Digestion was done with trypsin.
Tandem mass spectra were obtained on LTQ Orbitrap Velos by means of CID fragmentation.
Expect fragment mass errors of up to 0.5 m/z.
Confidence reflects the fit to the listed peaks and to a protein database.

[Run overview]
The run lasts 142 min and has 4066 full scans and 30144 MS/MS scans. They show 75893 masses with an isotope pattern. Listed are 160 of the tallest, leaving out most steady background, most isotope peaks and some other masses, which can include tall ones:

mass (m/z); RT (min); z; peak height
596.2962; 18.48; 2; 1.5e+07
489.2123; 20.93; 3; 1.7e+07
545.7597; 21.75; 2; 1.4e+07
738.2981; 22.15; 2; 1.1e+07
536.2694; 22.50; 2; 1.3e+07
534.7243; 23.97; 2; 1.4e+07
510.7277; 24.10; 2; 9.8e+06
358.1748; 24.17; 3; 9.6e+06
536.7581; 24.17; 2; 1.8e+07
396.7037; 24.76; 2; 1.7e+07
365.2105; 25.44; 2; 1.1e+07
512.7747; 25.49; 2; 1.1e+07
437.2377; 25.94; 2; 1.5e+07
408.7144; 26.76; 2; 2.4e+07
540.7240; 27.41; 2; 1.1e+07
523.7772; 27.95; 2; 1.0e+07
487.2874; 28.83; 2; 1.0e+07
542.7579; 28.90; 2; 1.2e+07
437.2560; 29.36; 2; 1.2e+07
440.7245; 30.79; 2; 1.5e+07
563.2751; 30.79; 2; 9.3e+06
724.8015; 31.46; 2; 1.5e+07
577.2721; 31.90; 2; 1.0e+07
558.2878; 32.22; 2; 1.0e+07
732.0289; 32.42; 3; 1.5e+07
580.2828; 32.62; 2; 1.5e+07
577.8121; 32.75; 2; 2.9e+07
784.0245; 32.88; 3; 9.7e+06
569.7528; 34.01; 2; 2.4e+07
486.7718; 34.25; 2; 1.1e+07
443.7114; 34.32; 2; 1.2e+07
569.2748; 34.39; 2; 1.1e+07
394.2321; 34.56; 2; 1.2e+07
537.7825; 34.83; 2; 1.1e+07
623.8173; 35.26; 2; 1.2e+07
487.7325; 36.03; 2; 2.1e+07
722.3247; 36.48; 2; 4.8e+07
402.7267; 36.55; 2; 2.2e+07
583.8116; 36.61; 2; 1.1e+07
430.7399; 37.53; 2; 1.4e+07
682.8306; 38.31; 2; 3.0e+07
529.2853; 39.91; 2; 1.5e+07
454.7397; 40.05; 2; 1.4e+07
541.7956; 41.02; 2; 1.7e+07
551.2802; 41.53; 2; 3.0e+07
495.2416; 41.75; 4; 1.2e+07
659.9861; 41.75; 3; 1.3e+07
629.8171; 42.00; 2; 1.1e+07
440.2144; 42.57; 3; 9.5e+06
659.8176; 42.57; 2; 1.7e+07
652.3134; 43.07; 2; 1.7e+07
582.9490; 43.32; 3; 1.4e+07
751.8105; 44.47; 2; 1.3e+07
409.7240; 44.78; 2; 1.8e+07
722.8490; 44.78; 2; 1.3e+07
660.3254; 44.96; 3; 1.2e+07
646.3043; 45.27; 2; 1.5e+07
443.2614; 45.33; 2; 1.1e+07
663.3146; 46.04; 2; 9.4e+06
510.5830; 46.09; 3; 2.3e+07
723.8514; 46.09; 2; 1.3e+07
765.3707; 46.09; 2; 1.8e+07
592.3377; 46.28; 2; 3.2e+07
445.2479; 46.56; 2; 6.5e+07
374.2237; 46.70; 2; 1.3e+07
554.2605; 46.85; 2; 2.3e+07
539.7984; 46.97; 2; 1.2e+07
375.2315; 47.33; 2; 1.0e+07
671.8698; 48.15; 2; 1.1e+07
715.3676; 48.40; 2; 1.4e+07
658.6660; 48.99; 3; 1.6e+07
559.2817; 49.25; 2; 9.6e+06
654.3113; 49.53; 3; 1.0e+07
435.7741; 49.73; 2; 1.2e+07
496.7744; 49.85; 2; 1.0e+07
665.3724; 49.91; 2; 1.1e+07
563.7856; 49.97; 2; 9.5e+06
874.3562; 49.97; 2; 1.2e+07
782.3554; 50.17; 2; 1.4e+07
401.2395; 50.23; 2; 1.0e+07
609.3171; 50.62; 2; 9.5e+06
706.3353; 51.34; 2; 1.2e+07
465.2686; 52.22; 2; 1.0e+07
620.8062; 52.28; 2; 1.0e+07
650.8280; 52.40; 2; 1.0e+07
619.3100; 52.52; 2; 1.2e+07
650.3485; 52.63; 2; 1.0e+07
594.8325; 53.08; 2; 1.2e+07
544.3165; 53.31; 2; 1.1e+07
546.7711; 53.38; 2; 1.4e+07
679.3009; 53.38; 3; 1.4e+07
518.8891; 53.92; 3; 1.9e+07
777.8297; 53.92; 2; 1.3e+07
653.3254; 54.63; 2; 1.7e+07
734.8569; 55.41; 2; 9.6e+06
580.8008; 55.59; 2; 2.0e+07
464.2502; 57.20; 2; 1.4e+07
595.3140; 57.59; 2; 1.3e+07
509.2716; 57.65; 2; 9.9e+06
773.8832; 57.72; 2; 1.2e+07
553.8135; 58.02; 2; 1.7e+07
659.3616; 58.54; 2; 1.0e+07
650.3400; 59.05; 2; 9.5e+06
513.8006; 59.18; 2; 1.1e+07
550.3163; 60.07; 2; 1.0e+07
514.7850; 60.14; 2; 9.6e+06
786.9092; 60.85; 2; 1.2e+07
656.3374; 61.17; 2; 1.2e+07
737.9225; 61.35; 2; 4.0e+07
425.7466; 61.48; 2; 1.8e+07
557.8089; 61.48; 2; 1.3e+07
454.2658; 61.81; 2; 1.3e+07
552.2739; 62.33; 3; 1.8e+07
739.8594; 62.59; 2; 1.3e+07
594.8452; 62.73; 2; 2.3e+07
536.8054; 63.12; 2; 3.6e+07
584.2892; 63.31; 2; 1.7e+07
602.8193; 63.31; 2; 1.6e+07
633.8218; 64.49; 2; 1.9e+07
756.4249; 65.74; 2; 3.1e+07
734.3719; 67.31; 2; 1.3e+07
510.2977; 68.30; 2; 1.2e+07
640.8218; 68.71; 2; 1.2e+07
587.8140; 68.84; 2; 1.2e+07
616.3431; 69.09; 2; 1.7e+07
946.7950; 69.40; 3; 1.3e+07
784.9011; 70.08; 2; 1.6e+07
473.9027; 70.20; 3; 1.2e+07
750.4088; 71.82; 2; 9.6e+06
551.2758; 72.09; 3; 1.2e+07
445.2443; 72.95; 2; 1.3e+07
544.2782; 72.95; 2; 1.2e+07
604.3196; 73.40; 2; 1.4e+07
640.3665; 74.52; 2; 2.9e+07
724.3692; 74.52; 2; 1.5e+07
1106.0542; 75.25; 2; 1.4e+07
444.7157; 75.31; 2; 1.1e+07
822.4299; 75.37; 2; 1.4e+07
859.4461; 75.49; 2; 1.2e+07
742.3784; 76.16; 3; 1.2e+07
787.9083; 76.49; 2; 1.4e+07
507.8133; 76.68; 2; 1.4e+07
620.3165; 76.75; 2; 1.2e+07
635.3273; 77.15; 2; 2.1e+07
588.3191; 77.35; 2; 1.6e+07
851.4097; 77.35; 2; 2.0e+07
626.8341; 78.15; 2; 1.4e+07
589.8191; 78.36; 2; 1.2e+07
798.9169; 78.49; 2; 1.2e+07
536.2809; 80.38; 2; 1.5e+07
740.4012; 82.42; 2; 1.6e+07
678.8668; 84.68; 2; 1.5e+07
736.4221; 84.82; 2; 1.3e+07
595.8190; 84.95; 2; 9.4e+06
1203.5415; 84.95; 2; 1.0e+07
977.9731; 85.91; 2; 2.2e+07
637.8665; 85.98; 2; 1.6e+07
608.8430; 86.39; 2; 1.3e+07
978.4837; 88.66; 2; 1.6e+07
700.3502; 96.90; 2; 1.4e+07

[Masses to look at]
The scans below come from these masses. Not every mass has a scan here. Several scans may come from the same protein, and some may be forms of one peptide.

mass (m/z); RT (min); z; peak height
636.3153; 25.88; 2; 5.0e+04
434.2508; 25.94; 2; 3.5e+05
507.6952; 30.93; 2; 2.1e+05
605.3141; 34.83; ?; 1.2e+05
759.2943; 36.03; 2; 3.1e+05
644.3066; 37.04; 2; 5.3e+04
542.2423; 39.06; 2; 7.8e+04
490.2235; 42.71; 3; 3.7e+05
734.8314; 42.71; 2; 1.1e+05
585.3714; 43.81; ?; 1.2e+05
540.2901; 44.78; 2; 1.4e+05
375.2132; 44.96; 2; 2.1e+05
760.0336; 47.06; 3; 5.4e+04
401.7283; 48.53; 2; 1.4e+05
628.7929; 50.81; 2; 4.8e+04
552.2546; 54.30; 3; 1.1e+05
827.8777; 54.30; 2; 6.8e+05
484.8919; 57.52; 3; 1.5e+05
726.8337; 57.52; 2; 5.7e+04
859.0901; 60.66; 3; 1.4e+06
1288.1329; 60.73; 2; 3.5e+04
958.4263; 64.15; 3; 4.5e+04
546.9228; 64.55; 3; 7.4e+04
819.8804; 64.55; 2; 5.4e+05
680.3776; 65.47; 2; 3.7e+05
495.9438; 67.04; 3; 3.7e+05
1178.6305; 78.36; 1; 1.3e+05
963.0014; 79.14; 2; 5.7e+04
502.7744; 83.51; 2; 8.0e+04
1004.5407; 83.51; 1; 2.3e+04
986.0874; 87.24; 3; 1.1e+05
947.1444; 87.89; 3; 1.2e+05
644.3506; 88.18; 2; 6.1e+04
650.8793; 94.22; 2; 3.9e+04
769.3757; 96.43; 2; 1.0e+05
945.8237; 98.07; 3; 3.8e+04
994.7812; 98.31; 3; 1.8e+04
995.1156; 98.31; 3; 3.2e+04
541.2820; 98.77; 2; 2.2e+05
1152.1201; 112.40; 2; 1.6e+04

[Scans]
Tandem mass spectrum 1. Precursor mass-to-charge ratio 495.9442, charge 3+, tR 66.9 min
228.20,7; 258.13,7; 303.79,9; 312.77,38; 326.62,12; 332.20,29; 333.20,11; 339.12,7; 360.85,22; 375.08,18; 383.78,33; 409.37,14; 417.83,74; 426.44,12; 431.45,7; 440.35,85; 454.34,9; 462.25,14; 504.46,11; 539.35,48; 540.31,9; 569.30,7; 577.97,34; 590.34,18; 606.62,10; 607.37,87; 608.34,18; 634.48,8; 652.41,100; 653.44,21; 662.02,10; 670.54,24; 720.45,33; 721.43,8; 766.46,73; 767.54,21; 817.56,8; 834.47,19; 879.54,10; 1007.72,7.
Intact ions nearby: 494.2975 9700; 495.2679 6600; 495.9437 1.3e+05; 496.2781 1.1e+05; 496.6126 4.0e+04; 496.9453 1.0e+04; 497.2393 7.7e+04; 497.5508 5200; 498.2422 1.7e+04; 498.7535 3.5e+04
Explained peaks: y5 at 607.37, y6 +I at 720.45, y6++ at 360.85, y7 +P at 817.56, y7++ at 409.37, y10++ +SHL at 577.97, b3 +LMS at 332.20, b7 at 766.46, b7++ at 383.78, b8 +I at 879.54, b8++ at 440.35, b12++ at 670.54, y5-NH3 at 590.34, b2-NH3 at 228.20, b8-H2O++ at 431.45, y5 isotope at 608.34, y6 isotope at 721.43, b7 isotope at 767.54
Shortlist:
1) LMSSHLPIQ[Deamidated]LFAK, very low
2) AFGEKSTLIVHQR, very low
The evidence is split between these peptides.

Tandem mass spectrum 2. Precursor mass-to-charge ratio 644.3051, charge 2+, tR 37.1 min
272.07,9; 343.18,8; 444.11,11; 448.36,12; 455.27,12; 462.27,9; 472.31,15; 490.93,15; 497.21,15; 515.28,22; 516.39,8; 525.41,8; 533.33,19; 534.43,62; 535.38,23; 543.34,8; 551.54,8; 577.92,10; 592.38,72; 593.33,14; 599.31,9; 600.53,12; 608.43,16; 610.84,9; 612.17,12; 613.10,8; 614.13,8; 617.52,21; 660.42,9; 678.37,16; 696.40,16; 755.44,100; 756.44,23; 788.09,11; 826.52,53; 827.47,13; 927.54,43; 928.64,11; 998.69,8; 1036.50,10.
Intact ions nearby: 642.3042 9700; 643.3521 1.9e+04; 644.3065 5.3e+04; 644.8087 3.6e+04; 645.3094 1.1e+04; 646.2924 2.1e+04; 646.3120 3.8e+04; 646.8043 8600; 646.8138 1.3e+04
Explained peaks: y4 at 448.36, y5 +S at 535.38, y6 +G at 592.38, y7 +Y at 755.44, y8 +A at 826.52, y9 +T at 927.54, y10 +A at 998.69, y11++ +S at 543.34, b5 at 462.27, b6 +A at 533.33, b7 +Y at 696.40, y11-H2O++ at 534.43, b3-H2O at 272.07, b4-H2O at 343.18, b6-H2O at 515.28, b7-H2O at 678.37, b11-H2O at 1036.50, b6-H2O isotope at 516.39, y6 isotope at 593.33, y7 isotope at 756.44, y8 isotope at 827.47, y9 isotope at 928.64
Shortlist:
1) DSSATAYGSTISK, high

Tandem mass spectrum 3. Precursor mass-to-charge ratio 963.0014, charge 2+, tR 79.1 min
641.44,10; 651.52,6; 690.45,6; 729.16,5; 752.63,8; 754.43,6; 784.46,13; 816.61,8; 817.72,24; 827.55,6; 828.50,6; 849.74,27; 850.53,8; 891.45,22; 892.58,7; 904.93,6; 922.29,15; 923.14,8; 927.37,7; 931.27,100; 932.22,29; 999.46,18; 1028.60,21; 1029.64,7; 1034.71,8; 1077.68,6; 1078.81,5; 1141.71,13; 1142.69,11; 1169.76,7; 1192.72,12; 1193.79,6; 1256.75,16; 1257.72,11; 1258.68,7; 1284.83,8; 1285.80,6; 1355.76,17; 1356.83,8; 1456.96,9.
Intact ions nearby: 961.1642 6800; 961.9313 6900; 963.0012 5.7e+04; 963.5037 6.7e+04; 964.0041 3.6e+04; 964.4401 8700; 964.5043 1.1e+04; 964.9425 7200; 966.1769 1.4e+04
Explained peaks: y5 at 641.44, y6 +L at 754.43, y7 +H at 891.45, y8 +H at 1028.60, y9 +I at 1141.71, y10 +D at 1256.75, y11 +V at 1355.76, y12 +T at 1456.96, y12++ at 729.16, y14++ +IQ at 849.74, b7 at 784.46, b9 +IH at 1034.71, b11 +HL at 1284.83, b14++ +AEM[Oxidation] at 816.61, b6-H2O at 651.52, y7 isotope at 892.58, y8 isotope at 1029.64, y9 isotope at 1142.69, y10 isotope at 1257.72, b11 isotope at 1285.80, y11 isotope at 1356.83
Shortlist:
1) VQIQTVDIHHLAEM[Oxidation]FK, high

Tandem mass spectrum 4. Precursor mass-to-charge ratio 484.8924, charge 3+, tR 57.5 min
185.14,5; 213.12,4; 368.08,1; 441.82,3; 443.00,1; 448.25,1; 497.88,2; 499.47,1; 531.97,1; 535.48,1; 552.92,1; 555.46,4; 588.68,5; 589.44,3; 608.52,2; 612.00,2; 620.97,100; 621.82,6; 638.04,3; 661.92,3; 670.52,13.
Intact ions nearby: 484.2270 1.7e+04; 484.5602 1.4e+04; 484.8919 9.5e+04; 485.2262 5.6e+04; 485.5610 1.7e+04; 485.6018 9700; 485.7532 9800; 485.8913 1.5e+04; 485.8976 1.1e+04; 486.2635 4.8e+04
Explained peaks: y9++ at 555.46, y10++ +M at 620.97, y11++ +V at 670.52, b2 +LV at 213.12, b11++ at 638.04, y10-H2O++ at 612.00, a2 at 185.14
Shortlist:
1) LVMDVAHIHEEC[Carbamidomethyl], high

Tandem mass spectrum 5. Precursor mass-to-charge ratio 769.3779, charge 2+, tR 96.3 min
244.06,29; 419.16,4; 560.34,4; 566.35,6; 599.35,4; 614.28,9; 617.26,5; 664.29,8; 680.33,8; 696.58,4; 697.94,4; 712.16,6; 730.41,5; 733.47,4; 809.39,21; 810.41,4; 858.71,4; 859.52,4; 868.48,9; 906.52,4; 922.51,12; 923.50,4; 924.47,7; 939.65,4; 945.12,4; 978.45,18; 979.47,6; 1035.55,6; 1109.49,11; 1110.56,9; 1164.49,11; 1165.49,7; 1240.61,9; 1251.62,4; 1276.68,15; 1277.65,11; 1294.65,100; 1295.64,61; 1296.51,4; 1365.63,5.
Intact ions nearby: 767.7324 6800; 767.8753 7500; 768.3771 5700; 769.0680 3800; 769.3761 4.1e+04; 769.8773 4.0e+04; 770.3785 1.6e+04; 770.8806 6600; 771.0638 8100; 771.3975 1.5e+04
Explained peaks: y2 +PQ at 244.06, y7 at 614.28, y11 at 978.45, y12 +W at 1164.49, b4 at 560.34, b5 +G at 617.26, b8 +GSY at 924.47, b11 +GGA at 1109.49, b13 +GQ at 1294.65, b5-H2O at 599.35, b8-H2O at 906.52, b13-H2O at 1276.68, a7 at 733.47, y11 isotope at 979.47, b11 isotope at 1110.56, y12 isotope at 1165.49, b13-H2O isotope at 1277.65, b13 isotope at 1295.64
Shortlist:
1) LLFWGGSYGGAGQPQ, fairly high

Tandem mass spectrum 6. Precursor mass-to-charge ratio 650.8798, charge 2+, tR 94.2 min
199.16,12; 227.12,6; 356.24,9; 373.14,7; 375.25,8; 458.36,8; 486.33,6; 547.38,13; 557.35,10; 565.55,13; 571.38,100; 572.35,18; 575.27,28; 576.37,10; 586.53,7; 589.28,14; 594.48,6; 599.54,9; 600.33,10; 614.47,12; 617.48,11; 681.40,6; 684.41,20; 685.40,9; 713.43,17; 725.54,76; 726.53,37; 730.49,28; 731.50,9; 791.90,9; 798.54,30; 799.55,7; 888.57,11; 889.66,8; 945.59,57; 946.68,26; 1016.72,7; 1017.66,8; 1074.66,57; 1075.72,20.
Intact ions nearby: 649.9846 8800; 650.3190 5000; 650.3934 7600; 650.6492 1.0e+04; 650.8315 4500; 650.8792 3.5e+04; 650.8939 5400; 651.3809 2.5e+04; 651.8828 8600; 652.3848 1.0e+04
Explained peaks: y3 +DLK at 375.25, y5 +PV at 571.38, y6 +I at 684.41, y7 +N at 798.54, y8 +F at 945.59, y9 +E at 1074.66, y10++ +I at 594.48, b2 +LI at 227.12, b3 +E at 356.24, b5 +FN at 617.48, b6 +I at 730.49, b4-NH3 at 486.33, b5-NH3 at 600.33, b6-NH3 at 713.43, a2 at 199.16, y5 isotope at 572.35, y6 isotope at 685.40, b6 isotope at 731.50, y8 isotope at 946.68, y9 isotope at 1075.72
Shortlist:
1) LIEFNIPVDLK, high

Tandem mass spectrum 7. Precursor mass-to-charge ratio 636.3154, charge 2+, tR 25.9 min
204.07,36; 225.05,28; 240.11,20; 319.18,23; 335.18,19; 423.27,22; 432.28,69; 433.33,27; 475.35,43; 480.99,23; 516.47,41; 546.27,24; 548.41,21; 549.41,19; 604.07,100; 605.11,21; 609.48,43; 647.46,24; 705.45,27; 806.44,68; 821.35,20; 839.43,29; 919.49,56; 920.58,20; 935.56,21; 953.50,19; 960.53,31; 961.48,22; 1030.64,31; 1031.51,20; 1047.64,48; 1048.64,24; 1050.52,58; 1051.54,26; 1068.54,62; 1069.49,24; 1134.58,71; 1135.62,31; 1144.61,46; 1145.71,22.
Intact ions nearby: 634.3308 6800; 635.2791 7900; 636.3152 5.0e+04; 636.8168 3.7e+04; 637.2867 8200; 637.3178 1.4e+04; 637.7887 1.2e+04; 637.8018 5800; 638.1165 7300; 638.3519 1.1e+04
Explained peaks: y2 +GK at 204.07, y3 +D at 319.18, y5 +GV at 475.35, y6 +E at 604.07, y7 +T at 705.45, y8 +T at 806.44, y9 +L at 919.49, y10 +Q at 1047.64, y11 +S at 1134.58, b2 +HS at 225.05, b9 at 953.50, b10 +D at 1068.54, b3-H2O at 335.18, b9-H2O at 935.56, b10-H2O at 1050.52, y6 isotope at 605.11, y9 isotope at 920.58, y10 isotope at 1048.64, b10 isotope at 1069.49, y11 isotope at 1135.62
Shortlist:
1) HSQLTTEGVDGK, high

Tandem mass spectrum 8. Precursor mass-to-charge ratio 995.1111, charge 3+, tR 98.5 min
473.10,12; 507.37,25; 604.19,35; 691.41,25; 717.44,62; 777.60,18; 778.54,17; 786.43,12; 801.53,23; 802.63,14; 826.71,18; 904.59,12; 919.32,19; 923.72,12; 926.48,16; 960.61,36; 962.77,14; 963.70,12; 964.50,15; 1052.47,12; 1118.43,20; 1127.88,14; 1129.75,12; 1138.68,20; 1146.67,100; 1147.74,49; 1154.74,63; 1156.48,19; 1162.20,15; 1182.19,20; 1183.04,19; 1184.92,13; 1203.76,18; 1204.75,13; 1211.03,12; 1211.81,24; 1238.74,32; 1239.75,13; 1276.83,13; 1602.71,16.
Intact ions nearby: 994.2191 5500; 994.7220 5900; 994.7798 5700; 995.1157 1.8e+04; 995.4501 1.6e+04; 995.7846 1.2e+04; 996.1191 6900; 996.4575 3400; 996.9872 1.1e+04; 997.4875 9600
Explained peaks: y4 at 507.37, y8 at 904.59, y10 +FS at 1138.68, b14 at 1602.71, b17++ +GGE at 923.72, b21++ at 1146.67, b23++ +AI at 1238.74, y6 or y13++ at 691.41
Shortlist:
1) VAAPEGYDC[Carbamidomethyl]YFDN[Deamidated]VGGEFSNVAITQMK, very low
2) VAAPEGYDC[Carbamidomethyl]YFDNVGGEFSNVAITQMK with an M+1 precursor, very low
Either deamidation, or the instrument picked a heavier isotope.

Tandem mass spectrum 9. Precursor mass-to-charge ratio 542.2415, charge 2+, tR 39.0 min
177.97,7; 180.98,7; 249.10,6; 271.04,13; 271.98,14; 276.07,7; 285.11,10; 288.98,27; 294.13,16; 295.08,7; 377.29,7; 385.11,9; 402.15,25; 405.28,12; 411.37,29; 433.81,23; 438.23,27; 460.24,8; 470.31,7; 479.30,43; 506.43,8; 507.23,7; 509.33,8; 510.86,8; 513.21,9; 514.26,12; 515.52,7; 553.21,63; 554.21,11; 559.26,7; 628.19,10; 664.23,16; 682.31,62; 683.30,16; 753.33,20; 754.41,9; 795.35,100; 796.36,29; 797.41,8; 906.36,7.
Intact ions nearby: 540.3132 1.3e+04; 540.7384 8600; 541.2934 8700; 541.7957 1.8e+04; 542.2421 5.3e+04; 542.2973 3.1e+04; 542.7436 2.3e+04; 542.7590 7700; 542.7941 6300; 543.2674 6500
Explained peaks: y2 +FK at 294.13, y4 +GS at 438.23, y5 +N[Deamidated] at 553.21, y6 +E at 682.31, y7 +L at 795.35, b2 +C[Carbamidomethyl]Q at 288.98, b3 +L at 402.15, y2-H2O at 276.07, y6-H2O at 664.23, y8-NH3 at 906.36, b2-H2O at 271.04, b2-NH3 at 271.98, b3-NH3 at 385.11, b4-H2O at 513.21, b5-H2O at 628.19, y5 isotope at 554.21, y6 isotope at 683.30, y7 isotope at 796.36
Shortlist:
1) C[Carbamidomethyl]QLEN[Deamidated]GSFK, high

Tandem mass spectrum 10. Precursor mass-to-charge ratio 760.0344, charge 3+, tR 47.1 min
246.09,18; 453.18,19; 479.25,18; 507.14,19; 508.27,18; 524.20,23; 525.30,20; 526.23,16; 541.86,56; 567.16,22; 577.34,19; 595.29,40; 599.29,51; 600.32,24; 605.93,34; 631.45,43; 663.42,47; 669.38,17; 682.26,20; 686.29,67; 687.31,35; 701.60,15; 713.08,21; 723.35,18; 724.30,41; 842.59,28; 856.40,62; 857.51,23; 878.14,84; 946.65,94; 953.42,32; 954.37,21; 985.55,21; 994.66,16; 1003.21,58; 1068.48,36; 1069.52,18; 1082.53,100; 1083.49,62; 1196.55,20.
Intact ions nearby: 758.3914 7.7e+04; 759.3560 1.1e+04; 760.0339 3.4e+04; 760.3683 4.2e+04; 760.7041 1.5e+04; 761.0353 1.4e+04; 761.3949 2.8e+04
Explained peaks: y5 at 599.29, y6 +S at 686.29, y8 +GL at 856.40, y9 +E at 985.55, y10 +P at 1082.53, y10++ at 541.86, y11++ +K at 605.93, y12++ +D at 663.42, y15++ +END at 842.59, y16++ +A at 878.14, y17++ +H at 946.65, y17+++ at 631.45, y18++ +I at 1003.21, b4 at 524.20, b5 +A at 595.29, b6 +E at 724.30, b8 +ND at 953.42, b9 +D at 1068.48, b10 +K at 1196.55, b5-H2O at 577.34, a2 at 246.09, y6-NH3 or y18+++ at 669.38, y5 isotope at 600.32, y6 isotope at 687.31, y8 isotope at 857.51, b8 isotope at 954.37, b9 isotope at 1069.52, y10 isotope at 1083.49
Shortlist:
1) C[Carbamidomethyl]IIHAENDDKPEGLSPNVNR, high

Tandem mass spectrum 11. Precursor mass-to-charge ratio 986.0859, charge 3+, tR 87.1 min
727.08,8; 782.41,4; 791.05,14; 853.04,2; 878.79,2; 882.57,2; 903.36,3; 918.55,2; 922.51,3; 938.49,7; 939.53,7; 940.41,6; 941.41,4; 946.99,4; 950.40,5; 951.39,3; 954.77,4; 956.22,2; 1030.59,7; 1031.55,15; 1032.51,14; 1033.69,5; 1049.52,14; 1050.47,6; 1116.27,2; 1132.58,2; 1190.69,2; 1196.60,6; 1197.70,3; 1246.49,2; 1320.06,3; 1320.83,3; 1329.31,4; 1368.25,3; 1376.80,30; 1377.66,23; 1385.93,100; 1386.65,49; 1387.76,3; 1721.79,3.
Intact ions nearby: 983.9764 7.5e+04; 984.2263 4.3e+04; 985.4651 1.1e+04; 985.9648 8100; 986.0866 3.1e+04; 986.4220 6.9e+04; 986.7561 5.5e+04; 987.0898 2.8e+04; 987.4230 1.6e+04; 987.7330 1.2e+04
Explained peaks: b7 at 950.40, b8 +V at 1049.52, b9 +F at 1196.60, b11++ +QQ at 727.08, b12++ +Q at 791.05, b15++ +PSQ at 946.99, b22++ at 1329.31, b23++ +L at 1385.93, b8-H2O at 1031.55, y13 or b23-H2O++ at 1376.80, b7 isotope at 951.39, b8 isotope at 1050.47, b9 isotope at 1197.70
Shortlist:
1) GNHYWEYVFQQQPSQEDC[Carbamidomethyl]EGSSLPA, fairly high

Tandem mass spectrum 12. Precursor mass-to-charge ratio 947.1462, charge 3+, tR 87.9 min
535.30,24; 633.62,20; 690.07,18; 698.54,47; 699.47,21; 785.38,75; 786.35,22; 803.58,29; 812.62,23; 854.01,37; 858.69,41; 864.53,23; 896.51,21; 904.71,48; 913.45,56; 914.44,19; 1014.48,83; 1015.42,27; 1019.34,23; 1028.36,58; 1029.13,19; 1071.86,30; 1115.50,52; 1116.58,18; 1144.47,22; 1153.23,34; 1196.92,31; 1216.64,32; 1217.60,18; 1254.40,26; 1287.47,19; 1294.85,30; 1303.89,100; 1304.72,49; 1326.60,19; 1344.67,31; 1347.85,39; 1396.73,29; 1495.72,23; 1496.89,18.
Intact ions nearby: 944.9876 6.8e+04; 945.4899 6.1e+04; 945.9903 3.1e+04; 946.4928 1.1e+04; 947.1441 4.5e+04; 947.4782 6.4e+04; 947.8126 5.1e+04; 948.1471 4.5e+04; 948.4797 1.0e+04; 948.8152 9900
Explained peaks: y5 at 535.30, y7 +SY at 785.38, y8 +Q at 913.45, y9 +T at 1014.48, y10 +T at 1115.50, y11 +T at 1216.64, y13 +GA at 1344.67, b13 at 1396.73, b14 +V at 1495.72, b16++ +GA at 812.62, b20++ at 1028.36, b21++ +S at 1071.86, b22++ +Y at 1153.23, b23++ +S at 1196.92, b24++ +D at 1254.40, b25++ +V at 1303.89, y8-NH3 at 896.51, y13-H2O at 1326.60, b13-H2O++ at 690.07, b16-H2O++ at 803.58, b17-H2O++ at 854.01, b18-H2O++ at 904.71, b25-H2O++ at 1294.85, y6 or b13++ at 698.54, y7 isotope at 786.35, y9 isotope at 1015.42, y10 isotope at 1116.58, y11 isotope at 1217.60, b14 isotope at 1496.89
Shortlist:
1) VMPIDHVYGTLGIVGATTTQSYSDVSK, high

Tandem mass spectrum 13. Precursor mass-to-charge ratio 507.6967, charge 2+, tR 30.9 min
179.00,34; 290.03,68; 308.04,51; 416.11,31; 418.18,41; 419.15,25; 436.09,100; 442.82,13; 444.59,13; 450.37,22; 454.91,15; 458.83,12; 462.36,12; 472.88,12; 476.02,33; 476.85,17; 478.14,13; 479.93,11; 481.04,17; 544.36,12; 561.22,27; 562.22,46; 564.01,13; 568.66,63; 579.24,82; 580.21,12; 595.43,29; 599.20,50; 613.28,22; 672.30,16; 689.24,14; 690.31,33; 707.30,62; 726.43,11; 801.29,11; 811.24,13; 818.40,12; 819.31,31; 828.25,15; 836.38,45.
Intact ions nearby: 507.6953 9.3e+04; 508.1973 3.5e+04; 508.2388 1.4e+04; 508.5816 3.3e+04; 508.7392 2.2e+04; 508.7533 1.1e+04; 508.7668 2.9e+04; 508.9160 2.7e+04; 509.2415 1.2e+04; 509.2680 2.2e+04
Explained peaks: y1 +C[Carbamidomethyl] at 179.00, y2 +E at 308.04, y3 +Q at 436.09, y4 +Y at 599.20, y6 +DN at 828.25, b4 at 416.11, b5 +Y at 579.24, b6 +Q at 707.30, b7 +E at 836.38, y6-NH3 at 811.24, b5-H2O at 561.22, b5-NH3 at 562.22, b6-H2O at 689.24, b7-H2O at 818.40, b7-NH3 at 819.31, b5 isotope at 580.21
Shortlist:
1) SVDNYQEC[Carbamidomethyl], high

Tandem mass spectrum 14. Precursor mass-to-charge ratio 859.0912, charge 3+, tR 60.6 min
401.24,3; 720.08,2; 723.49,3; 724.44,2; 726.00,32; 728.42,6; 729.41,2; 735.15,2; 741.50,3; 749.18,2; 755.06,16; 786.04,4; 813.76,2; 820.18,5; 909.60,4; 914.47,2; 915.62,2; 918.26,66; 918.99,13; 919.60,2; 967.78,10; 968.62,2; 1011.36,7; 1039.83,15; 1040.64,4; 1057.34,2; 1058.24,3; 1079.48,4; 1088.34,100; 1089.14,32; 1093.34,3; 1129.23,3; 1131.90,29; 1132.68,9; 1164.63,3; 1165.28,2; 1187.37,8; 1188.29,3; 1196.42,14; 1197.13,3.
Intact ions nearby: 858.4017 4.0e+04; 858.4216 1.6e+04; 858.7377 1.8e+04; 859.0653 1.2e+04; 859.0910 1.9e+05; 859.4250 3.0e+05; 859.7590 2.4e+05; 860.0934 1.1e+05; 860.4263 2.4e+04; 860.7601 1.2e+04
Explained peaks: y7 at 728.42, y9 +GE at 914.47, y14++ at 735.15, y16++ +GI at 820.18, y18++ +PV at 918.26, y19++ +V at 967.78, y20++ +S at 1011.36, y21++ +G at 1039.83, y22++ +P at 1088.34, y22+++ at 726.00, y23++ +S at 1131.90, y23+++ at 755.06, y24++ +E at 1196.42, b4 at 401.24, b8 at 741.50, b8-H2O at 723.49, b10-H2O at 919.60, b8-H2O isotope at 724.44, y7 isotope at 729.41, y9 isotope at 915.62
Shortlist:
1) ALESPGSVPVGIC[Carbamidomethyl]HGSLGEPQGNQGK, fairly high

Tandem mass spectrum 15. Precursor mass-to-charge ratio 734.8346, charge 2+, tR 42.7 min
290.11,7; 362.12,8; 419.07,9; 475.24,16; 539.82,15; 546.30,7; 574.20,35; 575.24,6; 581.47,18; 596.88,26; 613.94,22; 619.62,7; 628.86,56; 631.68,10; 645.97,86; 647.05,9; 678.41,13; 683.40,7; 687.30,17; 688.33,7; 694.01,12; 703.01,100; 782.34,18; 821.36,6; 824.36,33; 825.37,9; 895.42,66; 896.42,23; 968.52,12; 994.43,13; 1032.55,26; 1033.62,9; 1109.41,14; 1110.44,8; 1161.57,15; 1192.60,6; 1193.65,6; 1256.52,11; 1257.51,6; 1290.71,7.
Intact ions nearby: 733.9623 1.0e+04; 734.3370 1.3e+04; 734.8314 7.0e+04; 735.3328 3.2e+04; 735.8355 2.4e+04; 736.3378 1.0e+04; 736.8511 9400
Relative to scan 4, this peptide measures about 16.00 Da heavier. Moved by the same mass, divided by the ion's charge: scan 4's b11++ to 645.97, y10++ to 628.86, y11++ to 678.41.
Explained peaks: y4 at 574.20, y5 +I at 687.30, y6 +H at 824.36, y7 +A at 895.42, y8 +V at 994.43, y9 +D at 1109.41, y10 +M[Oxidation] at 1256.52, y10++ at 628.86, y11++ +V at 678.41, b4 at 475.24, b7 +VAH at 782.34, b9 +IH at 1032.55, b10 +E at 1161.57, b10++ at 581.47, b11 +E at 1290.71, b11++ at 645.97, y2-H2O at 290.11, y3-H2O at 419.07, a5 at 546.30, y4 isotope at 575.24, y5 isotope at 688.33, y6 isotope at 825.37, y7 isotope at 896.42, b9 isotope at 1033.62, y9 isotope at 1110.44, y10 isotope at 1257.51
Shortlist:
1) LVM[Oxidation]DVAHIHEEC[Carbamidomethyl], high

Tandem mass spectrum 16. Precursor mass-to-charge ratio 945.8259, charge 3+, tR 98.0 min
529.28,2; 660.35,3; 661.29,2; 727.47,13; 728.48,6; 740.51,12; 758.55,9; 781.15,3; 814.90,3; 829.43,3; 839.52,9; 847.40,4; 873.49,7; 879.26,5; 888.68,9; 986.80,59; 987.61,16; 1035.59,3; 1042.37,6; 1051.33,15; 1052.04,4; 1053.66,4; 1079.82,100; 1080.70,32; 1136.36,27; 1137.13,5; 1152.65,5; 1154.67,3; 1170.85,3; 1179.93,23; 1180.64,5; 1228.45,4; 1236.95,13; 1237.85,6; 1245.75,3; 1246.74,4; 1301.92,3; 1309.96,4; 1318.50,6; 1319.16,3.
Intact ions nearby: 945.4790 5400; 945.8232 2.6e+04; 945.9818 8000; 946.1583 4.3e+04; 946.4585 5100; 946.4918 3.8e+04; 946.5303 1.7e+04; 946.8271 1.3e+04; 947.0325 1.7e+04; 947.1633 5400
Explained peaks: y15++ at 781.15, y17++ +SK at 888.68, y27++ at 1309.96, b23++ at 1079.82, b24++ +L at 1136.36, b25++ +S at 1179.93, b12-H2O at 1042.37
Shortlist:
1) GC[Carbamidomethyl]SPGESASGGLSKKLLLGSPSSLSPFSK, low

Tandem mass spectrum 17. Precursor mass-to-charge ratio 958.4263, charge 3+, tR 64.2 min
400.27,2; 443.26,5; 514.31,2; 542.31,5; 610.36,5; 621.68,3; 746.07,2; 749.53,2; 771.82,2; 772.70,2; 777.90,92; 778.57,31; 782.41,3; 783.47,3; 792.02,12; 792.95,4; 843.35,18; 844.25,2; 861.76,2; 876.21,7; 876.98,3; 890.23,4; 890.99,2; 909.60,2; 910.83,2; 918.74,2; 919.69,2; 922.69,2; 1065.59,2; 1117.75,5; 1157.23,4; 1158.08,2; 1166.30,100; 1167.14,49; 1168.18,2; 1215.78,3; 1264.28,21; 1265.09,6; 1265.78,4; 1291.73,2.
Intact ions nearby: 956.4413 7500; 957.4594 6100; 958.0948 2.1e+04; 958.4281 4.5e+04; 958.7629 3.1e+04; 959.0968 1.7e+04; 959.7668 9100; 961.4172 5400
Explained peaks: y5 at 610.36, y7 +GN[Deamidated] at 782.41, y13++ at 792.02, y15++ +PV at 890.23, y19++ at 1117.75, y20++ +P at 1166.30, y20+++ at 777.90, y22++ +PV at 1264.28, y22+++ at 843.35, y23+++ +V at 876.21, b4 at 443.26, b5 +V at 542.31, y20-H2O++ at 1157.23, b14-H2O++ at 749.53
Shortlist:
1) MDVPVPPEQTPVPQDC[Carbamidomethyl]YHGN[Deamidated]GQSYR with an M+1 precursor, medium
2) MDVPVPPEQ[Deamidated]TPVPQDC[Carbamidomethyl]YHGN[Deamidated]GQSYR, very low

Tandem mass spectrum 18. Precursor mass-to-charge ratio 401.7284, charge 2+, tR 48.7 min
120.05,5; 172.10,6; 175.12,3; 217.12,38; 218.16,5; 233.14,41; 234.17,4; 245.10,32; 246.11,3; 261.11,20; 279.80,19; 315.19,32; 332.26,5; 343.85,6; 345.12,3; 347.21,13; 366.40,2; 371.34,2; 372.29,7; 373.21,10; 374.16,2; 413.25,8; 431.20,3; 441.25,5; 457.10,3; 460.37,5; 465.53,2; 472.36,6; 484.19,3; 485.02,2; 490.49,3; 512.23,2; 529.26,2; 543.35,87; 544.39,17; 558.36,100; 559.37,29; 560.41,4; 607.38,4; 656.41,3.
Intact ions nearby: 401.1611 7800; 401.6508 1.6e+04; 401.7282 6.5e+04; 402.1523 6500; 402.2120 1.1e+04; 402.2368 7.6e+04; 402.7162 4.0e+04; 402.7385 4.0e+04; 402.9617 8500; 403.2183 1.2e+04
Explained peaks: y3 +QPK at 372.29, y5 +SV at 558.36, y5++ at 279.80, b2 +ML at 245.10, b3 +S at 332.26, b4 +V at 431.20, b5 +Q at 559.37, b6 +P at 656.41, b4-H2O at 413.25, a2 at 217.12, b5 isotope at 560.41
Shortlist:
1) MLSVQPK, low

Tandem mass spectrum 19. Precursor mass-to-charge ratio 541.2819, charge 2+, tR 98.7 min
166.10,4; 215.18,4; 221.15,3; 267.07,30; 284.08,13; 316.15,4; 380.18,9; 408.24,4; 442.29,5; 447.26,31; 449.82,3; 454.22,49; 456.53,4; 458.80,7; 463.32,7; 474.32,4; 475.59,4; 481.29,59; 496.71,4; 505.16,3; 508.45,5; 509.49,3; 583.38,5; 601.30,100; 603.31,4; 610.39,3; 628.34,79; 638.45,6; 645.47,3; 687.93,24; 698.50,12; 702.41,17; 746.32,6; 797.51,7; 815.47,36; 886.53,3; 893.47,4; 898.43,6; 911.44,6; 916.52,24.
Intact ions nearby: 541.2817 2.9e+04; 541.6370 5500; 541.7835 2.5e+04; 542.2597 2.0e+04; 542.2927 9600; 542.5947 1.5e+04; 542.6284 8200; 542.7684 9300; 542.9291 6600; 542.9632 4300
Explained peaks: y1 +F at 166.10, y2 +T at 267.07, y3 +I at 380.18, y4 +T at 481.29, y5 +F at 628.34, y8 +PGE at 911.44, b5 at 454.22, b6 +F at 601.30, b7 +T at 702.41, b8 +I at 815.47, b9 +T at 916.52, y4-H2O at 463.32, y5-H2O at 610.39, y8-H2O at 893.47, b6-H2O at 583.38, b8-H2O at 797.51, b9-H2O at 898.43
Shortlist:
1) VAPGEFTITF, high

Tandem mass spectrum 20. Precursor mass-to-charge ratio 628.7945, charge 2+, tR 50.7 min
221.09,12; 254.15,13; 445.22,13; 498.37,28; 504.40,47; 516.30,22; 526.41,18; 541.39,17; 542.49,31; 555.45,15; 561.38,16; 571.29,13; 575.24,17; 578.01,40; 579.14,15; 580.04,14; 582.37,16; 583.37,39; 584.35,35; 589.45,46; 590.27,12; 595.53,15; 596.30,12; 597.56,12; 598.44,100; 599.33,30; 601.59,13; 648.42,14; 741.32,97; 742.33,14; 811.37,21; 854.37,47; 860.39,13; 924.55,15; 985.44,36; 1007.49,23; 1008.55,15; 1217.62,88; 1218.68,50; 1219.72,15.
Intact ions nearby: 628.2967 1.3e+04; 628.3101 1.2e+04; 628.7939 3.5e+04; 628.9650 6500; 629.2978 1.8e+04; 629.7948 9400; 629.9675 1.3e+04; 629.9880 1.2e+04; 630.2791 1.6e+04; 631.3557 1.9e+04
Explained peaks: y6 at 741.32, y7 +L at 854.37, y8 +M at 985.44, b5 at 516.30, y4-H2O at 445.22, b3-H2O at 254.15, b5-H2O at 498.37, y6 isotope at 742.33
Shortlist:
1) ATVMLYDDSNK, fairly high

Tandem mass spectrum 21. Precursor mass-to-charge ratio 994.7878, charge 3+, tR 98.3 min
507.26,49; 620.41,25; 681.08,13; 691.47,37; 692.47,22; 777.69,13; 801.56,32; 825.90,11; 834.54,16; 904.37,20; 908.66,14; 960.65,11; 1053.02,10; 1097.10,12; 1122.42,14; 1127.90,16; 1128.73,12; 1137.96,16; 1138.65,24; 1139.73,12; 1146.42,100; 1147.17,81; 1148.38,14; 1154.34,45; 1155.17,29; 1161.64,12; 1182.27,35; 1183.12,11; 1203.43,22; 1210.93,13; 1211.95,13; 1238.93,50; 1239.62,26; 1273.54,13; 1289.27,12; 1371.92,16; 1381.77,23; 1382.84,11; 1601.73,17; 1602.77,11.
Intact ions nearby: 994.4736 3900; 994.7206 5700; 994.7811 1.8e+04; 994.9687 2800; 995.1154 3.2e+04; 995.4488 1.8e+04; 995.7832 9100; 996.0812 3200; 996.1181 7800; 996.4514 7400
Explained peaks: y4 at 507.26, y5 +I at 620.41, y6 +A at 691.47, y10 at 1138.65, y13 +GGE at 1381.77, b11 at 1273.54, b14 +DNV at 1601.73, b14++ at 801.56, b20++ at 1097.10, b21++ +V at 1146.42, b22++ +A at 1182.27, b23++ +I at 1238.93, b24++ +T at 1289.27, y10 isotope at 1139.73, y13 isotope at 1382.84, b14 isotope at 1602.77
Shortlist:
1) VAAPEGYDC[Carbamidomethyl]YFDNVGGEFSNVAITQMK, fairly high

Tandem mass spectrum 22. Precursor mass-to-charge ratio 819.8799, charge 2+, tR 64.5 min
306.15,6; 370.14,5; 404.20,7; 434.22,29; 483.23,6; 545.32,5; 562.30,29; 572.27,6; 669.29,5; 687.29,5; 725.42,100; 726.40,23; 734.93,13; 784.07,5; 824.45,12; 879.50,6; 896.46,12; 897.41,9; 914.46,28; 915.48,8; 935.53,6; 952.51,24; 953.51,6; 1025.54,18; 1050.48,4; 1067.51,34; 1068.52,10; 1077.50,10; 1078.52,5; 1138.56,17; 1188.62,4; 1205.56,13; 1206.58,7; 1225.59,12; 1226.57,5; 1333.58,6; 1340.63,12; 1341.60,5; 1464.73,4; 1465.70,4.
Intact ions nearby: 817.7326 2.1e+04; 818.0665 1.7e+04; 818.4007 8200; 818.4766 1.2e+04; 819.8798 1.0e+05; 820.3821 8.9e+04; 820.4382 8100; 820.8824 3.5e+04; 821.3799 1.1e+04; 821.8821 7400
Explained peaks: y2 +MR at 306.15, y4 +GA at 434.22, y5 +Q at 562.30, y6 +Y at 725.42, y7 +V at 824.45, y8 +Q at 952.51, y9 +D at 1067.51, y10 +A at 1138.56, y11 +S at 1225.59, y12 +D at 1340.63, y13++ +Q at 734.93, b6 at 572.27, b7 +D at 687.29, b9 +QV at 914.46, b10 +Y at 1077.50, b11 +Q at 1205.56, b13 +GA at 1333.58, b14 +M at 1464.73, y5-NH3 at 545.32, y8-NH3 at 935.53, y9-NH3 at 1050.48, b5-H2O at 483.23, b7-H2O at 669.29, b9-H2O at 896.46, b11-NH3 at 1188.62, y6 isotope at 726.40, b9 isotope at 915.48, y8 isotope at 953.51, y9 isotope at 1068.52, b10 isotope at 1078.52, b11 isotope at 1206.58, y11 isotope at 1226.57, y12 isotope at 1341.60, b14 isotope at 1465.70
Shortlist:
1) GLQDSADQVYQGAMR, high

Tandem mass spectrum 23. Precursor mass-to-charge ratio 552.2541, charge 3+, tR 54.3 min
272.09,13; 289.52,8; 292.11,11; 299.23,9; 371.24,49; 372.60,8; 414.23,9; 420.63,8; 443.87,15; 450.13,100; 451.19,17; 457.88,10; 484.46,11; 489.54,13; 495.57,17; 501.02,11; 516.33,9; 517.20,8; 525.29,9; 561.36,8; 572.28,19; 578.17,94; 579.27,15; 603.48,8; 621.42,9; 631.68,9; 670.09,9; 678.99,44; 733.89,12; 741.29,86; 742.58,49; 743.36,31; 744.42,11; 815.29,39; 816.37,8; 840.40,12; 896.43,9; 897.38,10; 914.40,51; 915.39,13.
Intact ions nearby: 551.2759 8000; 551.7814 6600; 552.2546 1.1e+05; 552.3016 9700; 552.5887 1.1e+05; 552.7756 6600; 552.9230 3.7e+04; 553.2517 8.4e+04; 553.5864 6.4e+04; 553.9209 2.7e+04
Compared with scan 22, the neutral mass is about 16.00 Da heavier. Recurring here: that scan's b6 and b9. Moved by the same mass, divided by the ion's charge: scan 22's y4 to 450.13, y5 to 578.17, y6 to 741.29, y7 to 840.40, y13++ to 742.58.
Explained peaks: y4 at 450.13, y5 +Q at 578.17, y6 +Y at 741.29, y6++ at 371.24, y7 +V at 840.40, y7++ at 420.63, y11++ at 621.42, y12++ +D at 678.99, y13++ +Q at 742.58, b3 +GLQ at 299.23, b4 +D at 414.23, b6 +SA at 572.28, b8 +DQ at 815.29, b9 +V at 914.40, b9++ at 457.88, b11++ +YQ at 603.48, b12++ +G at 631.68, y5-NH3 at 561.36, y13-H2O++ at 733.89, y4 isotope at 451.19, y5 isotope at 579.27, b8 isotope at 816.37, b9 isotope at 915.39
Shortlist:
1) GLQDSADQVYQGAM[Oxidation]R, high

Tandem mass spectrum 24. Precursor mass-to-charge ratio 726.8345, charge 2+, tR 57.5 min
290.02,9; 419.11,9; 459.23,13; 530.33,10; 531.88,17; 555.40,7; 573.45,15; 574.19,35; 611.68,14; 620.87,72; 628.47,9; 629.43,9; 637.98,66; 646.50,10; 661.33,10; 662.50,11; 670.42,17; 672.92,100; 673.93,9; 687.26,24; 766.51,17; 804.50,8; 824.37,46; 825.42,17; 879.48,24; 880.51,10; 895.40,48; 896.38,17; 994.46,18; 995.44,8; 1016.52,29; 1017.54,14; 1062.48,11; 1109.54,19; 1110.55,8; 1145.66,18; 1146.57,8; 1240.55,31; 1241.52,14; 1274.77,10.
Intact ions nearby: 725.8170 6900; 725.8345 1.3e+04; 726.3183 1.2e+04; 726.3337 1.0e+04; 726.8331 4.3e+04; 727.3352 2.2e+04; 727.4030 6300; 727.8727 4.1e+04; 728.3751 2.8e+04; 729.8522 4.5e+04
Same neutral mass as scan 4, in a different charge state and at about the same time. The peaks in common include that scan's b11++, y9++, y10++ and y11++.
Explained peaks: y4 at 574.19, y5 +I at 687.26, y6 +H at 824.37, y7 +A at 895.40, y8 +V at 994.46, y9 +D at 1109.54, y9++ at 555.40, y10 +M at 1240.55, y10++ at 620.87, y11++ +V at 670.42, b4 at 459.23, b6 +VA at 629.43, b7 +H at 766.51, b8 +I at 879.48, b9 +H at 1016.52, b10 +E at 1145.66, b10++ at 573.45, b11 +E at 1274.77, b11++ at 637.98, y2-H2O at 290.02, y3-H2O at 419.11, y11-H2O++ at 661.33, a5 at 530.33, y6 isotope at 825.42, b8 isotope at 880.51, y7 isotope at 896.38, y8 isotope at 995.44, b9 isotope at 1017.54, y9 isotope at 1110.55, b10 isotope at 1146.57, y10 isotope at 1241.52
Shortlist:
1) LVMDVAHIHEEC[Carbamidomethyl], high

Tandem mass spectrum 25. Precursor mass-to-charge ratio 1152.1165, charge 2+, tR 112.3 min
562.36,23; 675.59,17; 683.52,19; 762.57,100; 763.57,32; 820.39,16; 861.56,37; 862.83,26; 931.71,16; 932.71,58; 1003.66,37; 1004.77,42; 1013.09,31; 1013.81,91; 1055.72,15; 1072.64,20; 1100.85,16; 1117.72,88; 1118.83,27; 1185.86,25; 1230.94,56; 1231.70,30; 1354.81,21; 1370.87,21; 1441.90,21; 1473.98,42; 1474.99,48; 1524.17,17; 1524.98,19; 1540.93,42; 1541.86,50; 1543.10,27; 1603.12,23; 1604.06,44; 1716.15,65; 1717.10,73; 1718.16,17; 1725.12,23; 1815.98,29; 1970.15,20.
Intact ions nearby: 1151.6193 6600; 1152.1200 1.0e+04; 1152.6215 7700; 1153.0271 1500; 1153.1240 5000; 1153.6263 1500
Explained peaks: y6 at 562.36, y7 +L at 675.59, y8 +S at 762.57, y9 +V at 861.56, y10 +A at 932.71, y11 +A at 1003.66, y12 +N at 1117.72, y13 +L at 1230.94, y15 +NE at 1473.98, y16 +E at 1603.12, y17 +L at 1716.15, y20++ +PLV at 1013.09, b9 at 1072.64, b10 +L at 1185.86, b12 +NA at 1370.87, b13 +A at 1441.90, b14 +V at 1540.93, y12-NH3 at 1100.85, b6-NH3 at 683.52, b9-NH3 at 1055.72, y8 isotope at 763.57, y12 isotope at 1118.83, y15 isotope at 1474.99, y17 isotope at 1717.10
Shortlist:
1) YNPLVLENELNAAVSLSGASLK with an M+1 precursor, medium
2) YNPLVLENELN[Deamidated]AAVSLSGASLK, very low
Either deamidation, or the instrument picked a heavier isotope.

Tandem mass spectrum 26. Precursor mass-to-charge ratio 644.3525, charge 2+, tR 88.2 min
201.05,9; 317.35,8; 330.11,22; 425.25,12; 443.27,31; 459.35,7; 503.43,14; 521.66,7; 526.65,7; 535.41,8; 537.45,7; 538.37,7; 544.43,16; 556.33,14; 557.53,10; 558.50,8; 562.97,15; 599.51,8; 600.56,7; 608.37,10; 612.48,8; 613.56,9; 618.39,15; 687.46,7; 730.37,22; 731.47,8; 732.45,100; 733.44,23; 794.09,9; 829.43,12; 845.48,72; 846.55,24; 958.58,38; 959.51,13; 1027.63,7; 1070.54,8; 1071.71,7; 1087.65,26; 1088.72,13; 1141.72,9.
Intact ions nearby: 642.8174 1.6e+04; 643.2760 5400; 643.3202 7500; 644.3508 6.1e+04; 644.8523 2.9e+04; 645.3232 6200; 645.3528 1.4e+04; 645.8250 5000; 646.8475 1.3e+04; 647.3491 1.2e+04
Explained peaks: y3 +VAK at 317.35, y4 +W at 503.43, y5 +D at 618.39, y6 +N at 732.45, y7 +I at 845.48, y8 +L at 958.58, y9 +E at 1087.65, y9++ at 544.43, b2 +SL at 201.05, b3 +E at 330.11, b4 +L at 443.27, b5 +I at 556.33, b10 at 1141.72, y9-H2O++ at 535.41, b4-H2O at 425.25, b5-H2O at 538.37, y6 isotope at 733.44, y7 isotope at 846.55, y8 isotope at 959.51, y9 isotope at 1088.72
Shortlist:
1) SLELINDWVAK, high

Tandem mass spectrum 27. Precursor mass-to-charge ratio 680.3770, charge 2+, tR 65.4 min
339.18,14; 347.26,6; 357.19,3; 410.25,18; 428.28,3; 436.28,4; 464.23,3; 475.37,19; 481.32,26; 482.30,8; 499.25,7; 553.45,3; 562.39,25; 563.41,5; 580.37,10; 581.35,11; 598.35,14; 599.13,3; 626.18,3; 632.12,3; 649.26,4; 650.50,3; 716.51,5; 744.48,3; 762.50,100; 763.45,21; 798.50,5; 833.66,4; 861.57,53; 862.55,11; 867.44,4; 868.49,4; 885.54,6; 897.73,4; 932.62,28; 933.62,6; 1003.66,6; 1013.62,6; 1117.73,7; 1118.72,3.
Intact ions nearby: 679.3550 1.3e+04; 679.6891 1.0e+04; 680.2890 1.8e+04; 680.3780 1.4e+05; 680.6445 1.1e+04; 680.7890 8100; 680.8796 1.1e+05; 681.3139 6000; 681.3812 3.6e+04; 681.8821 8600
Explained peaks: y3 +SLK at 347.26, y5 +GA at 475.37, y6 +S at 562.39, y8 +SL at 762.50, y9 +V at 861.57, y10 +A at 932.62, y11 +A at 1003.66, y12 +N at 1117.73, b3 +ELN at 357.19, b4 +A at 428.28, b5 +A at 499.25, b6 +V at 598.35, b8 +SL at 798.50, b9 +S at 885.54, b11 +GA at 1013.62, y8-H2O at 744.48, b3-H2O at 339.18, b4-H2O at 410.25, b5-H2O at 481.32, b6-H2O at 580.37, b6-NH3 at 581.35, b9-H2O at 867.44, b9-NH3 at 868.49, y6 isotope at 563.41, y8 isotope at 763.45, y9 isotope at 862.55, y10 isotope at 933.62, y12 isotope at 1118.72
Shortlist:
1) ELNAAVSLSGASLK, high

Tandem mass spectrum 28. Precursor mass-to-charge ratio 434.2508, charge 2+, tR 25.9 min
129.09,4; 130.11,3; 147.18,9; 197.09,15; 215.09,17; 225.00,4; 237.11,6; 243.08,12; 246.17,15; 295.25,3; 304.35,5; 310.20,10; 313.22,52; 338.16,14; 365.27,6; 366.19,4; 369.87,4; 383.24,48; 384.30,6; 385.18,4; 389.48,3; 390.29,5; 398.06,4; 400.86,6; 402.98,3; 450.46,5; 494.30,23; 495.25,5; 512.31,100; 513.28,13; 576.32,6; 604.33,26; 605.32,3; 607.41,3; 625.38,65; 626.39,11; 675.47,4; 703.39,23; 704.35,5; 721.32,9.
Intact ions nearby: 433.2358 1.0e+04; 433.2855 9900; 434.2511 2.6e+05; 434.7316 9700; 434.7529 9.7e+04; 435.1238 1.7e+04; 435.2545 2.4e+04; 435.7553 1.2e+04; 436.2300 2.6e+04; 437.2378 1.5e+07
Explained peaks: y1 +K at 147.18, y2 +V at 246.17, y3 +H at 383.24, y4 +E at 512.31, y5 +I at 625.38, y5++ at 313.22, y6++ +I at 369.87, b2 +EI at 243.08, b6 at 721.32, y1-H2O at 129.09, y3-H2O at 365.27, y4-H2O at 494.30, y5-H2O at 607.41, b3-H2O at 338.16, b5-H2O at 604.33, b6-H2O at 703.39, a2 at 215.09, y3 isotope at 384.30, y4 isotope at 513.28, b5-H2O isotope at 605.32, y5 isotope at 626.39, b6-H2O isotope at 704.35
Shortlist:
1) EIIEHVK, high

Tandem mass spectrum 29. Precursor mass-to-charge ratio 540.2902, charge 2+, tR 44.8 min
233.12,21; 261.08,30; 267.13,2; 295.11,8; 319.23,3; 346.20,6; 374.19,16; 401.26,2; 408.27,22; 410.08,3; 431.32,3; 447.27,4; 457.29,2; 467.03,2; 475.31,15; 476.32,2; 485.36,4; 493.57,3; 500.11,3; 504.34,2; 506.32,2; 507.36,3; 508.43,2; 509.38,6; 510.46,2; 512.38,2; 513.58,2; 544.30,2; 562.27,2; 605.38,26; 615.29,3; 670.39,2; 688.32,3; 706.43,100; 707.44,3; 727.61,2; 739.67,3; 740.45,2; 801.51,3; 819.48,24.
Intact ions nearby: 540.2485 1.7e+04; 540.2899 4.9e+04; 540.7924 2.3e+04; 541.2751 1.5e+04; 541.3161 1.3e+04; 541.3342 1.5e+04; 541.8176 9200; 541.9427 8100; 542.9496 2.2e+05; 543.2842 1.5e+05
Explained peaks: y3 +INK at 374.19, y4 +T at 475.31, b6 at 605.38, b7 +T at 706.43, y4-H2O at 457.29, b7-H2O at 688.32, a2 at 233.12, y2 or b2 at 261.08, y8 or b8 at 819.48, y4 isotope at 476.32, b7 isotope at 707.44
Shortlist:
1) FLTADGTINK, fairly high

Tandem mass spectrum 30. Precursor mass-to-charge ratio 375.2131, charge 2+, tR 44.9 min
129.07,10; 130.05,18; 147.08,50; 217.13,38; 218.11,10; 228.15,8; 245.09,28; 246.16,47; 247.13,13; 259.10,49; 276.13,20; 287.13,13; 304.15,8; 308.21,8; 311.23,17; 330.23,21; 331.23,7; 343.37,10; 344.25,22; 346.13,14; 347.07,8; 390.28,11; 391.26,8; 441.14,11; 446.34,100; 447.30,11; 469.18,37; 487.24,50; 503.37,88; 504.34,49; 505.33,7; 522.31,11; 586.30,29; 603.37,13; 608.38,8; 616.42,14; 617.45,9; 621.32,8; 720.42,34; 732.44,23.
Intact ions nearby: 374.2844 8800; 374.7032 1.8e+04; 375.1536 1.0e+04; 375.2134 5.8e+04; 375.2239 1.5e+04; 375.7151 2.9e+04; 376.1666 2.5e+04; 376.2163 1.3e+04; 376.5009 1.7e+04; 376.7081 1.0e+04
Explained peaks: y1 +K at 147.08, y2 +V at 246.16, y5 +EAG at 503.37, b2 +FV at 247.13, b6 at 603.37, y1-H2O at 129.07, y1-NH3 at 130.05, y2-H2O at 228.15
Shortlist:
1) FVEAGVK, low

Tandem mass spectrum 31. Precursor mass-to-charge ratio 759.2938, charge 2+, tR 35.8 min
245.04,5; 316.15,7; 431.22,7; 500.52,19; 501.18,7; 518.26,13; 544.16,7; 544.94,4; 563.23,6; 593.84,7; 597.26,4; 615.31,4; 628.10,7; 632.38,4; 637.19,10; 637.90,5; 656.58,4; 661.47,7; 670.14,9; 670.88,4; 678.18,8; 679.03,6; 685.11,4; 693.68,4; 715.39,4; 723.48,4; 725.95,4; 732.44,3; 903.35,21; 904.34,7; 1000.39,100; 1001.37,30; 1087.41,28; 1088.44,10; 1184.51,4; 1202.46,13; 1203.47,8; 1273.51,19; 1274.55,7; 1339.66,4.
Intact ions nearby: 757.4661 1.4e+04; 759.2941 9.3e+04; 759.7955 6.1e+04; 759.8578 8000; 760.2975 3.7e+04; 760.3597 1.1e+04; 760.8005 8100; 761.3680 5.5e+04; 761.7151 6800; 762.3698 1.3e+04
Explained peaks: y4 at 563.23, y5 +D at 678.18, y7 +PQ at 903.35, y8 +P at 1000.39, y8++ at 500.52, y9 +S at 1087.41, y9++ at 544.16, y10 +D at 1202.46, y11 +A at 1273.51, y11++ at 637.19, b2 +ML at 245.04, b3 +A at 316.15, b4 +D at 431.22, b5 +S at 518.26, b6 +P at 615.31, b12 at 1339.66, y10-H2O at 1184.51, b6-H2O at 597.26, y7 isotope at 904.34, y8 isotope at 1001.37, y9 isotope at 1088.44, y10 isotope at 1203.47, y11 isotope at 1274.55
Shortlist:
1) MLADSPPQDHSC[Carbamidomethyl]C[Carbamidomethyl], high

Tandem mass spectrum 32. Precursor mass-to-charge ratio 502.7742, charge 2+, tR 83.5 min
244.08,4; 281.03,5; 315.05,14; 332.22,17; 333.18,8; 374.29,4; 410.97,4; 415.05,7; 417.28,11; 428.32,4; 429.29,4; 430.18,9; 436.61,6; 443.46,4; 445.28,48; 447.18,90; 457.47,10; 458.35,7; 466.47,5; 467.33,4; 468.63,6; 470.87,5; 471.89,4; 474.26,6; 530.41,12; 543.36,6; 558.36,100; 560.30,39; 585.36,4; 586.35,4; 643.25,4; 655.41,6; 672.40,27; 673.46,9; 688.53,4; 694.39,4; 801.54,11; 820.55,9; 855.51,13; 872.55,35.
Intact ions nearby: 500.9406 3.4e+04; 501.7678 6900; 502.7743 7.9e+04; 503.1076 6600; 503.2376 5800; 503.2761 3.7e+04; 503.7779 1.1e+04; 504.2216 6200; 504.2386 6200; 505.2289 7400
Explained peaks: y3 +EAN at 333.18, y4 +N at 447.18, y5 +L at 560.30, y7 +FI at 820.55, b3 +AIF at 332.22, b4 +I at 445.28, b5 +L at 558.36, b6 +N at 672.40, b7 +E at 801.54, b8 +A at 872.55, y4-H2O at 429.29, y4-NH3 at 430.18, y5-NH3 at 543.36, b8-NH3 at 855.51, a4 at 417.28, a5 at 530.41
Shortlist:
1) AIFILNEAN, high

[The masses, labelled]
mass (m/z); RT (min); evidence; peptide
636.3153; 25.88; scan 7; HSQLTTEGVDGK
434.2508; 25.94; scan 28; EIIEHVK
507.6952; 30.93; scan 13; SVDNYQEC[Carbamidomethyl]
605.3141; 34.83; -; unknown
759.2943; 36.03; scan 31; MLADSPPQDHSC[Carbamidomethyl]C[Carbamidomethyl]
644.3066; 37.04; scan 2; DSSATAYGSTISK
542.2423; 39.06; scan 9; C[Carbamidomethyl]QLEN[Deamidated]GSFK
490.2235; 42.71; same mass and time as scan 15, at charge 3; LVM[Oxidation]DVAHIHEEC[Carbamidomethyl]
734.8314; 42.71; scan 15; LVM[Oxidation]DVAHIHEEC[Carbamidomethyl]
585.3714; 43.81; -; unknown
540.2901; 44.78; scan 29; FLTADGTINK
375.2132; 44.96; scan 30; FVEAGVK (uncertain)
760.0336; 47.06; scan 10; C[Carbamidomethyl]IIHAENDDKPEGLSPNVNR
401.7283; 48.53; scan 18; MLSVQPK (uncertain)
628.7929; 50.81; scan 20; ATVMLYDDSNK
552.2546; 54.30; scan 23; GLQDSADQVYQGAM[Oxidation]R
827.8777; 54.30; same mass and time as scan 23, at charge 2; GLQDSADQVYQGAM[Oxidation]R
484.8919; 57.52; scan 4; LVMDVAHIHEEC[Carbamidomethyl]
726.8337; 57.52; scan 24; LVMDVAHIHEEC[Carbamidomethyl]
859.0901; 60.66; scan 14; ALESPGSVPVGIC[Carbamidomethyl]HGSLGEPQGNQGK
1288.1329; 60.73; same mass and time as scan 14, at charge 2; ALESPGSVPVGIC[Carbamidomethyl]HGSLGEPQGNQGK
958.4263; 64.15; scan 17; MDVPVPPEQTPVPQDC[Carbamidomethyl]YHGN[Deamidated]GQSYR with an M+1 precursor (modification uncertain)
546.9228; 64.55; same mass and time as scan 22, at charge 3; GLQDSADQVYQGAMR
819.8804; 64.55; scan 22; GLQDSADQVYQGAMR
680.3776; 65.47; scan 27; ELNAAVSLSGASLK
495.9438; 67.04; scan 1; LMSSHLPIQ[Deamidated]LFAK (only a guess)
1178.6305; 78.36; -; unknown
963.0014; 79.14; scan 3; VQIQTVDIHHLAEM[Oxidation]FK
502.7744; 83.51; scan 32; AIFILNEAN
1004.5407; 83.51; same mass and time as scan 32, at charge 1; AIFILNEAN
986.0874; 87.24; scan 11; GNHYWEYVFQQQPSQEDC[Carbamidomethyl]EGSSLPA
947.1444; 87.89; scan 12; VMPIDHVYGTLGIVGATTTQSYSDVSK
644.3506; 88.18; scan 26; SLELINDWVAK
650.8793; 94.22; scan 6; LIEFNIPVDLK
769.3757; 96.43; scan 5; LLFWGGSYGGAGQPQ
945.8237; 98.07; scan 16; GC[Carbamidomethyl]SPGESASGGLSKKLLLGSPSSLSPFSK (uncertain)
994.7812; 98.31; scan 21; VAAPEGYDC[Carbamidomethyl]YFDNVGGEFSNVAITQMK
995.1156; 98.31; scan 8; VAAPEGYDC[Carbamidomethyl]YFDN[Deamidated]VGGEFSNVAITQMK (only a guess)
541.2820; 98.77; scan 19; VAPGEFTITF
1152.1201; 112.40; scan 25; YNPLVLENELNAAVSLSGASLK with an M+1 precursor (uncertain)